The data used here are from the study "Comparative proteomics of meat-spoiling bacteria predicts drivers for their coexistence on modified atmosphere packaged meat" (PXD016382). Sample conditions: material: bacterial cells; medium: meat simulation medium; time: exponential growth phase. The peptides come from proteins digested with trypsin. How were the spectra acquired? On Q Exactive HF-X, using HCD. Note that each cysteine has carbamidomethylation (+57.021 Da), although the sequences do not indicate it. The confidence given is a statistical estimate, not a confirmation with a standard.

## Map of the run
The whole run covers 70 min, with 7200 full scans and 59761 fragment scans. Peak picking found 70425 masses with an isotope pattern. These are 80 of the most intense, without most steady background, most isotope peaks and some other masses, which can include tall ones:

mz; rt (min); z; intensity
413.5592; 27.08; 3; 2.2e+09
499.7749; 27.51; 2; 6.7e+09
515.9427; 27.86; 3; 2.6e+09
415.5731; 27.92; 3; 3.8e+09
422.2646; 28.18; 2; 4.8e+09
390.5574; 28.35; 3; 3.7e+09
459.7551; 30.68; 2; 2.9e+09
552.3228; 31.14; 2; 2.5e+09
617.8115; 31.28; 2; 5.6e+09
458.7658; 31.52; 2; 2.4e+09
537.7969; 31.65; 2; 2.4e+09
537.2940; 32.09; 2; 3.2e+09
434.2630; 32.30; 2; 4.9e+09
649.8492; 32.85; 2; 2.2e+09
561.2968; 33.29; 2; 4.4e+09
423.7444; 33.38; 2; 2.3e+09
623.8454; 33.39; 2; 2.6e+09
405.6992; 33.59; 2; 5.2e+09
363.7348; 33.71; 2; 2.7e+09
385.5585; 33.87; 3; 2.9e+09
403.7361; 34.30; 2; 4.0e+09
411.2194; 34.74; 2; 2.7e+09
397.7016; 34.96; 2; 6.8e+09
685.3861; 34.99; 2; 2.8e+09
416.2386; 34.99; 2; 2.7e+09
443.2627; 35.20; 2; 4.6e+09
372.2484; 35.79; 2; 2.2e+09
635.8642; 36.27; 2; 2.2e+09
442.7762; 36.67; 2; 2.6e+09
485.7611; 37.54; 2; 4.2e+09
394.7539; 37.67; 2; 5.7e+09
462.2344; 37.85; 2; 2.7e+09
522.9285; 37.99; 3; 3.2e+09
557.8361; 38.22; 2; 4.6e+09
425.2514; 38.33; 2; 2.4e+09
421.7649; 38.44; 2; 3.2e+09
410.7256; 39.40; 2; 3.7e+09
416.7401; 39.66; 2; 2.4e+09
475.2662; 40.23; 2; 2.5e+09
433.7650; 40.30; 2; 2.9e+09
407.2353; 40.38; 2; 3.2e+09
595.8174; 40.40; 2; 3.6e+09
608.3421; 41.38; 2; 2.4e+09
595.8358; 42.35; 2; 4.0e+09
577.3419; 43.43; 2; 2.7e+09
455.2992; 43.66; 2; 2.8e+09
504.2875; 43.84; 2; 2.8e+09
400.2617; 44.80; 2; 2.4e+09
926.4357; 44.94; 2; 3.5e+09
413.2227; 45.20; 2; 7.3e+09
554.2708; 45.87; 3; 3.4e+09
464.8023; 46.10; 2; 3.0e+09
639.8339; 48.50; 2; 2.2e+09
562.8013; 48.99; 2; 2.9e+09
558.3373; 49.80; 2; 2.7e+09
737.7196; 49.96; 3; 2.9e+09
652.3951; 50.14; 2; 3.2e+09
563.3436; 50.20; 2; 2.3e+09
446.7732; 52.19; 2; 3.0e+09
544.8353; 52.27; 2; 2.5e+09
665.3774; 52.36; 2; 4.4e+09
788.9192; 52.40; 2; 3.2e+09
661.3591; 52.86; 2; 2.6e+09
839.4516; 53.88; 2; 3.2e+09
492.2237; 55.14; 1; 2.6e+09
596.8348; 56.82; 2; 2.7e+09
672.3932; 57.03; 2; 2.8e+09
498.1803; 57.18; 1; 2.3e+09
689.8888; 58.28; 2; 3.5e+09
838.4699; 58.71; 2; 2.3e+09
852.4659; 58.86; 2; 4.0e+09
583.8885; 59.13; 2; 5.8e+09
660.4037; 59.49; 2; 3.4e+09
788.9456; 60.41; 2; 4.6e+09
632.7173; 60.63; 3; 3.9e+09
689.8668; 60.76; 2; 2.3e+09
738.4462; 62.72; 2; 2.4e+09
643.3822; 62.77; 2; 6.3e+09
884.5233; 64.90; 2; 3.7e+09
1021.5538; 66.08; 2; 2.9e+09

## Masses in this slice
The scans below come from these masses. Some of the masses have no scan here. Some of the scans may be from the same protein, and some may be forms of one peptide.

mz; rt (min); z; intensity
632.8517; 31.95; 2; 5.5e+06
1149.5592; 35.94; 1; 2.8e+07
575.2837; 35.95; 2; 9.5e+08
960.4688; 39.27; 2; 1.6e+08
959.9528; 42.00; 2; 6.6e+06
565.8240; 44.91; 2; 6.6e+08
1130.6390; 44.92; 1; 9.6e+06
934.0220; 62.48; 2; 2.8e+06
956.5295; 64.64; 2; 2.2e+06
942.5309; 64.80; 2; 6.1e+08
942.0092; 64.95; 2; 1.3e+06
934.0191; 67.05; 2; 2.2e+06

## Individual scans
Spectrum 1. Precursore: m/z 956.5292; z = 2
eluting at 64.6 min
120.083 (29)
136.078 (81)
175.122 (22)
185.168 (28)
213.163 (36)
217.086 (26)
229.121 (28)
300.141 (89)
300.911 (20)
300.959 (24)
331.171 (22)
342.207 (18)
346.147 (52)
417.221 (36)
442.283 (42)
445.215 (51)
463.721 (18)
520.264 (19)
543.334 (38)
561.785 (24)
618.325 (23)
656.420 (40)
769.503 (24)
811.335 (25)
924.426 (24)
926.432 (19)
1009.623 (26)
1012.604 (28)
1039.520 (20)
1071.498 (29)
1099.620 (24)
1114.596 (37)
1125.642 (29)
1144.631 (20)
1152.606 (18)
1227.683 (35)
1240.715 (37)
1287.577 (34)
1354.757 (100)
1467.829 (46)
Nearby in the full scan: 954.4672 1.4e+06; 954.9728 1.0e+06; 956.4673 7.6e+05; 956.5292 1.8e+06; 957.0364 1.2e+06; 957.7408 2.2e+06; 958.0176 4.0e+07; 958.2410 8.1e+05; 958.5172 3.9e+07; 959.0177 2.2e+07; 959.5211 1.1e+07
Match: (+27.99)-MSVVINDLNEIITGPLR
Confidence: tentative
Also possible: MS(+27.99)VVINDLNEIITGPLR (doubtful)
Peak identities under the best match: 1354.757 = y12 | 346.147 = b3 | 445.215 = b4 | 1467.829 = y13 | 442.283 = y4 | 656.420 = y6 | 543.334 = y5 | 1240.715 = y11 | 417.221 = a4 | 1012.604 = y9 | 769.503 = y7 | 175.122 = y1

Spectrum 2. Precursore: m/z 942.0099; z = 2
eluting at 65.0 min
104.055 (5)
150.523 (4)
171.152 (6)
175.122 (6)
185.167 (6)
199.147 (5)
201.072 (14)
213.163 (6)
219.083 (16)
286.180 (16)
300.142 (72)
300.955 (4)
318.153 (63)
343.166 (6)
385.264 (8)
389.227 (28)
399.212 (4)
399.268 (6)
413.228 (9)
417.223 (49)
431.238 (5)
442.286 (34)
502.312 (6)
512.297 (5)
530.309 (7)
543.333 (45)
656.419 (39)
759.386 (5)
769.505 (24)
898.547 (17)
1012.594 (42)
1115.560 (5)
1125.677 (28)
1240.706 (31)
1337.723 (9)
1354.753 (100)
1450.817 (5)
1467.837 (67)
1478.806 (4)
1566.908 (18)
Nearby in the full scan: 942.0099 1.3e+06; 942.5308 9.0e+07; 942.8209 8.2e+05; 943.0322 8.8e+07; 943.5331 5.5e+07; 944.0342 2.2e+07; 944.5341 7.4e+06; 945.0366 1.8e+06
Match: not identified

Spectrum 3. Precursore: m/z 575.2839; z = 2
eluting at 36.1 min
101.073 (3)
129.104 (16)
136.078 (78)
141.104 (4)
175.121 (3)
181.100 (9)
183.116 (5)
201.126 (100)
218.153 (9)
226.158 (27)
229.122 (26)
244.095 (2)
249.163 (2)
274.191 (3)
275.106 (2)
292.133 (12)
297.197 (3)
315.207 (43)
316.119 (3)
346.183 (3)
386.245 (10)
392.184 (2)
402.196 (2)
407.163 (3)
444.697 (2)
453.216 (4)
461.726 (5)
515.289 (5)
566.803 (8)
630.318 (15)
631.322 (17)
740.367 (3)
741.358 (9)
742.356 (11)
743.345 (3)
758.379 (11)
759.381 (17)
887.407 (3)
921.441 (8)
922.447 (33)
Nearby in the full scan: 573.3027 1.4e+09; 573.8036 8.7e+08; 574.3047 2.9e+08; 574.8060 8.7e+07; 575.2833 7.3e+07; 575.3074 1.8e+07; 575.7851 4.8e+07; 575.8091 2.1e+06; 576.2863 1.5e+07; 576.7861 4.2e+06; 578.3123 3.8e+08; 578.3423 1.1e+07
Match: DLYQDEAPKA
Confidence: confident
Also possible: none close
Peak identities: 201.126 = a2 | 136.078 = imm(Y) | 315.207 = y3 | 226.158 = internal PK | 229.122 = b2 | 630.318 = y6 | 292.133 = internal YQ | 758.379 = y7 | 386.245 = y4 | 218.153 = y2 | 741.358 = y7-NH3 | 921.441 = y8 | 515.289 = y5 | 407.163 = internal YQD | 740.367 = y7-H2O | 297.197 = y3-H2O | 101.073 = imm(Q) | 316.119 = internal DEA | 392.184 = b3 | 244.095 = internal QD

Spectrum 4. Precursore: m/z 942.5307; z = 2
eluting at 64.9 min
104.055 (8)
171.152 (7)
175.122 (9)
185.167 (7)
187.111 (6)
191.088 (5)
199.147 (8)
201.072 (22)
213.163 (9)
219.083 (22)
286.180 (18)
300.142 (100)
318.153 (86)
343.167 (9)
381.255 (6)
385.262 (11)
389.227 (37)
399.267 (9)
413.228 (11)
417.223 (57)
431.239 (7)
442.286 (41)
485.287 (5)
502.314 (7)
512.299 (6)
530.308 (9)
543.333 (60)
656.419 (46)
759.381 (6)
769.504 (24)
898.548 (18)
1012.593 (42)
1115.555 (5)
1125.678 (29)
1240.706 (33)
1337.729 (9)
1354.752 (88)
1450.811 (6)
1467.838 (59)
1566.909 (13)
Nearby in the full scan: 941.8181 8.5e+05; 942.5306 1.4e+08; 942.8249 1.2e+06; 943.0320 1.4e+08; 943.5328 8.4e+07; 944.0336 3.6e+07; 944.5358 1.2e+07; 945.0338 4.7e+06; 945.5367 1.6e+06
Match: MSVVINDLNEIITGPLR
Confidence: confident
Also possible: none close
Peak identities: 300.142 = b3-H2O | 1354.752 = y12 | 318.153 = b3 | 543.333 = y5 | 1467.838 = y13 | 417.223 = b4 | 656.419 = y6 | 1012.593 = y9 | 442.286 = y4 | 389.227 = a4 | 1240.706 = y11 | 1125.678 = y10 | 769.504 = y7 | 219.083 = b2 | 201.072 = b2-H2O | 286.180 = internal SVV | 898.548 = y8 | 1566.909 = y14 | 385.262 = y3 | 1337.729 = y12-NH3 | 530.308 = b5 | 213.163 = internal VI | 399.267 = internal SVVI | 175.122 = y1 | 343.167 = internal IND | 199.147 = internal VV | 104.055 = imm(M) | 171.152 = internal VV-CO | 185.167 = internal VI-CO | 502.314 = a5 | 187.111 = internal SV | 512.299 = b5-H2O | 1450.811 = y13-NH3 | 759.381 = b7 | 1115.555 = b10 | 191.088 = a2

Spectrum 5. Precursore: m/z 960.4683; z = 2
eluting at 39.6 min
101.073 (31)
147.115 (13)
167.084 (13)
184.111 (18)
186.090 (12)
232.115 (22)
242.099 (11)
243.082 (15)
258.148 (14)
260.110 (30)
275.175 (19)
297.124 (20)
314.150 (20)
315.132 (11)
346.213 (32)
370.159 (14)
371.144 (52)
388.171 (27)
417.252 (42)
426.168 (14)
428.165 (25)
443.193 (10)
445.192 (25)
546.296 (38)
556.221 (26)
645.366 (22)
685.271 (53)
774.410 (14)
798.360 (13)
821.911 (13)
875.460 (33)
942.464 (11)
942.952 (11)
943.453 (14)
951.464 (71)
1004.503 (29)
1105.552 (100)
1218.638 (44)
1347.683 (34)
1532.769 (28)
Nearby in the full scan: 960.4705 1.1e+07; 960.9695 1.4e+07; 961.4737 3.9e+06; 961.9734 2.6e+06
Match: QMQGQEITETEVEAAQK
Confidence: confident
Also possible: none close
Peak identities: 1105.552 = y10 | 951.464 = precursor-H2O 2+ | 685.271 = b6-NH3 | 371.144 = b3-NH3 | 1218.638 = y11 | 417.252 = y4 | 546.296 = y5 | 1347.683 = y12 | 875.460 = y8 | 346.213 = y3 | 101.073 = a1 | 260.110 = b2 | 1004.503 = y9 | 1532.769 = y14 | 388.171 = b3 | 556.221 = b5-NH3 | 428.165 = b4-NH3 | 445.192 = b4 | 645.366 = y6 | 232.115 = a2 | 314.150 = internal QGQ | 297.124 = internal GQE-H2O | 275.175 = y2 | 243.082 = b2-NH3 | 774.410 = y7 | 258.148 = y2-NH3 | 370.159 = b3-H2O | 821.911 = y15-H2O 2+ | 147.115 = y1 | 798.360 = b7-NH3 | 186.090 = internal QG | 315.132 = internal GQE | 242.099 = b2-H2O | 443.193 = internal QGQE

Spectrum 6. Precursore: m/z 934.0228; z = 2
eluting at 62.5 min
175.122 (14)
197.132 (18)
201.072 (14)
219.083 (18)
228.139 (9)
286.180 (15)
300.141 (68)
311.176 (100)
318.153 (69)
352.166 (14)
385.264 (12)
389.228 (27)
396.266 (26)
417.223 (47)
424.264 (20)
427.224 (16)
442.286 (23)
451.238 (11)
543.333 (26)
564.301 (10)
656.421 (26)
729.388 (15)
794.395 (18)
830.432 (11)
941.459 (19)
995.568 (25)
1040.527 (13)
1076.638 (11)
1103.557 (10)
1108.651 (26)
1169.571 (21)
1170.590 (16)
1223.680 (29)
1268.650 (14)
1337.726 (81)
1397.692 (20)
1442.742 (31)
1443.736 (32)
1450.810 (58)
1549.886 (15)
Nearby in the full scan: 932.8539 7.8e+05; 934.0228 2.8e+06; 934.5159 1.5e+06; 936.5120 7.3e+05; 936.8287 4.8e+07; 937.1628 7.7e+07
Compared with scan 4, this peptide measures about 17.02 Da lighter. Recurring here: that scan's b2, b3, b4, y1, y3, y4, y5 and y6. Shifted by that mass: that scan's y9 to 995.568, y10 to 1108.651, y11 to 1223.680, y12 to 1337.726, y13 to 1450.810.
Match: MSVVINDLN(-17.03)EIITGPLR
Confidence: leaning
Also possible: none close
Peak identities: 1337.726 = y12 | 318.153 = b3 | 300.141 = b3-H2O | 1450.810 = y13 | 417.223 = b4 | 1223.680 = y11 | 389.228 = a4 | 1108.651 = y10 | 656.421 = y6 | 543.333 = y5 | 995.568 = y9 | 442.286 = y4 | 219.083 = b2 | 1549.886 = y14 | 286.180 = internal SVV | 201.072 = b2-H2O | 175.122 = y1 | 385.264 = y3 | 228.139 = internal IN

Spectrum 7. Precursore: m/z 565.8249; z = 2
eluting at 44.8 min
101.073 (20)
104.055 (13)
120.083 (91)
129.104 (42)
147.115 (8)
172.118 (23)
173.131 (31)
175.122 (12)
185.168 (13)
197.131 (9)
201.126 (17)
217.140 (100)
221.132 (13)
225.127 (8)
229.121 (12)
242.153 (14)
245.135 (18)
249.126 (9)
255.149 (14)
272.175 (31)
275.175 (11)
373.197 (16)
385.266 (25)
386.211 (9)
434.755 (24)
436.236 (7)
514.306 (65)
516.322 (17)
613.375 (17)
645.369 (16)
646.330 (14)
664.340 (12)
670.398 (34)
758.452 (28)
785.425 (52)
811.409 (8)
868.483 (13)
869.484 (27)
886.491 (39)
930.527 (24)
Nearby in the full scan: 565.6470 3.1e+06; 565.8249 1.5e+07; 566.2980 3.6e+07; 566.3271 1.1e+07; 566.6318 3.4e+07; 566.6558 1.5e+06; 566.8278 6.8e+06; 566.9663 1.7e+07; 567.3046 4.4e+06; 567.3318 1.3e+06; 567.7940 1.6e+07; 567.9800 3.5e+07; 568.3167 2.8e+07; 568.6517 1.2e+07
Match: MIQLELQQK
Confidence: confident
Also possible: none close
Peak identities: 217.140 = a2 | 129.104 = y1-H2O | 758.452 = y6 | 869.484 = y7-NH3 | 434.755 = y7-H2O 2+ | 101.073 = imm(Q) | 245.135 = b2 | 516.322 = y4 | 373.197 = b3 | 645.369 = y5 | 104.055 = imm(M) | 275.175 = y2 | 386.211 = y3-NH3 | 147.115 = y1
Looks chimeric with: FKDTATFTNGVEIPR [z=3] - 175.122 = y1 | 272.175 = y2 | 514.306 = y4 | 613.375 = y5 | 664.340 = b6 | 670.398 = y6 | 811.409 = b7

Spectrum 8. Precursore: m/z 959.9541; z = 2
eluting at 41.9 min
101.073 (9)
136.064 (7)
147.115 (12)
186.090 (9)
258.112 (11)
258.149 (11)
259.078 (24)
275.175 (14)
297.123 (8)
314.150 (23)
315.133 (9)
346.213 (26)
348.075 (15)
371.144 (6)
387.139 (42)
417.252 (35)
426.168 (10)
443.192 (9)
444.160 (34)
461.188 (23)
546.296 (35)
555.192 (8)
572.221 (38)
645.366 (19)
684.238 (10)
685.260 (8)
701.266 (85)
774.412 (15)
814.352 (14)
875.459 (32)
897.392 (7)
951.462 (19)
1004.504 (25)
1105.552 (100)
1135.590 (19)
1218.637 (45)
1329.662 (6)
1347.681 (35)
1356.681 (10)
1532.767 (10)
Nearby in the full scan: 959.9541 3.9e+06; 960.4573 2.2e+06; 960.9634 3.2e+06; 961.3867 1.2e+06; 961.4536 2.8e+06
Relative to scan 5, this peptide measures about 1.03 Da lighter. Shared peaks include scan 5's y6, y7, y8, y9, y10, y11, y12 and y14. Moved by the same mass: that scan's b2 to 259.078, b3 to 387.139, b4 to 444.160.
Match: (-17.03)-QM(+15.99)QGQEITETEVEAAQK
Confidence: confident
Also possible: none close
Peak identities: 1105.552 = y10 | 701.266 = b6 | 1218.637 = y11 | 387.139 = b3 | 572.221 = b5 | 417.252 = y4 | 1347.681 = y12 | 546.296 = y5 | 444.160 = b4 | 875.459 = y8 | 346.213 = y3 | 1004.504 = y9 | 259.078 = b2 | 314.150 = internal QGQ | 461.188 = internal M(+15.99)QGQ | 645.366 = y6 | 774.412 = y7 | 814.352 = b7 | 275.175 = y2 | 147.115 = y1 | 258.149 = y2-NH3 | 258.112 = internal QE | 684.238 = b6-NH3 | 1532.767 = y14 | 101.073 = imm(Q) | 315.133 = internal GQE | 186.090 = internal QG | 443.192 = internal QGQE | 297.123 = internal GQE-H2O | 555.192 = b5-NH3 | 897.392 = b8-H2O | 1329.662 = y12-H2O

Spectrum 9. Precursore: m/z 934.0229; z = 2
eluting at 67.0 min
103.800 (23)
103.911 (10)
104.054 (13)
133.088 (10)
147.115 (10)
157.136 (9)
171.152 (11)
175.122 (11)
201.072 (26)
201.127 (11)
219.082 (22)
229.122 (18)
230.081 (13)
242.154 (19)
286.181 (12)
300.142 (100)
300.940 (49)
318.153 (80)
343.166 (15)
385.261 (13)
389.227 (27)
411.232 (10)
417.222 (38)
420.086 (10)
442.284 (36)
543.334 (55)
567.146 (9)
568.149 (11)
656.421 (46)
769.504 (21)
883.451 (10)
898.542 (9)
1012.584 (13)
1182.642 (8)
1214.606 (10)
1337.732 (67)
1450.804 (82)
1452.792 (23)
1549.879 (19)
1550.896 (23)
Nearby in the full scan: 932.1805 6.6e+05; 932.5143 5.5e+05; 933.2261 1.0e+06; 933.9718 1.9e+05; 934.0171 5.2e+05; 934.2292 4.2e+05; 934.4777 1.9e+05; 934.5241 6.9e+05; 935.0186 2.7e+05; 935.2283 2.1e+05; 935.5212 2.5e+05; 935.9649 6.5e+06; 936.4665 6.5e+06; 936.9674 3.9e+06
Against scan 4, the neutral mass is about 17.02 Da lighter. Recurring here: scan 4's y1, y3, y4, y5, y6, y7, y8 and y9. Moved by the same mass: scan 4's y12 to 1337.732, y13 to 1450.804, y14 to 1549.879.
Match: MSVVIN(-17.03)DLNEIITGPLR
Confidence: leaning
Also possible: none close
Peak identities: 300.142 = b3-H2O | 1450.804 = y13 | 318.153 = b3 | 1337.732 = y12 | 543.334 = y5 | 656.421 = y6 | 417.222 = b4 | 442.284 = y4 | 389.227 = a4 | 201.072 = b2-H2O | 219.082 = b2 | 769.504 = y7 | 1549.879 = y14 | 229.122 = internal DL | 343.166 = internal DLN | 1012.584 = y9 | 385.261 = y3 | 104.054 = imm(M) | 286.181 = internal SVV | 175.122 = y1 | 201.127 = internal DL-CO | 898.542 = y8

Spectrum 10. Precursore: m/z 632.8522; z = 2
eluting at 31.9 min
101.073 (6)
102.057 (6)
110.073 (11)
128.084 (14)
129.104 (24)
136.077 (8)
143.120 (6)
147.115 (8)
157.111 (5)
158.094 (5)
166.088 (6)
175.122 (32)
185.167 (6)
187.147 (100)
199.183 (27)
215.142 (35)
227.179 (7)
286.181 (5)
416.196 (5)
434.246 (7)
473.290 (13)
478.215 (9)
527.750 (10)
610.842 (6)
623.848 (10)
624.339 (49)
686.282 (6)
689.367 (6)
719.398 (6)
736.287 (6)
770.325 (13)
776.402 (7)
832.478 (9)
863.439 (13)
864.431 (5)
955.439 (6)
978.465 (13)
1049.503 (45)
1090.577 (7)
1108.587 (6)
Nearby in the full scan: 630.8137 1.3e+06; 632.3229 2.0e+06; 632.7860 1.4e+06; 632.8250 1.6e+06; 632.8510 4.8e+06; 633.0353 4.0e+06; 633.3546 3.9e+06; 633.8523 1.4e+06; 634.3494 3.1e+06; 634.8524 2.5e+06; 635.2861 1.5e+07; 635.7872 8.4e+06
Match: unknown

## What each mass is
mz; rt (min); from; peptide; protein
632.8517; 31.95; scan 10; not assigned; -
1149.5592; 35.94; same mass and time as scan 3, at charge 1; DLYQDEAPKA; yheA
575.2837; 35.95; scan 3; DLYQDEAPKA; yheA
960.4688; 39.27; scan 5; QMQGQEITETEVEAAQK; yheA
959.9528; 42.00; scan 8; (-17.03)-QM(+15.99)QGQEITETEVEAAQK; yheA
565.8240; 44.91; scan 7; MIQLELQQK; yheA
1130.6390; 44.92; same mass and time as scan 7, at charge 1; MIQLELQQK; yheA
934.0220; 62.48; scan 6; MSVVINDLN(-17.03)EIITGPLR (uncertain); yheA, if the peptide is right
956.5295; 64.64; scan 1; (+27.99)-MSVVINDLNEIITGPLR (site uncertain); yheA
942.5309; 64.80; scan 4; MSVVINDLNEIITGPLR; yheA
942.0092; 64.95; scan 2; not assigned; -
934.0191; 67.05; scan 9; MSVVIN(-17.03)DLNEIITGPLR (uncertain); yheA, if the peptide is right

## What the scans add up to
- Scans 1, 3, 4, 5, 7 and 8: 4 peptides of UPF0342 protein BTBSAS_90085 (yheA, A0A1D2L2L8). These scans cover residues 47-72 and 93-119 of its 119 residues. Scans 6 and 9 may belong here too.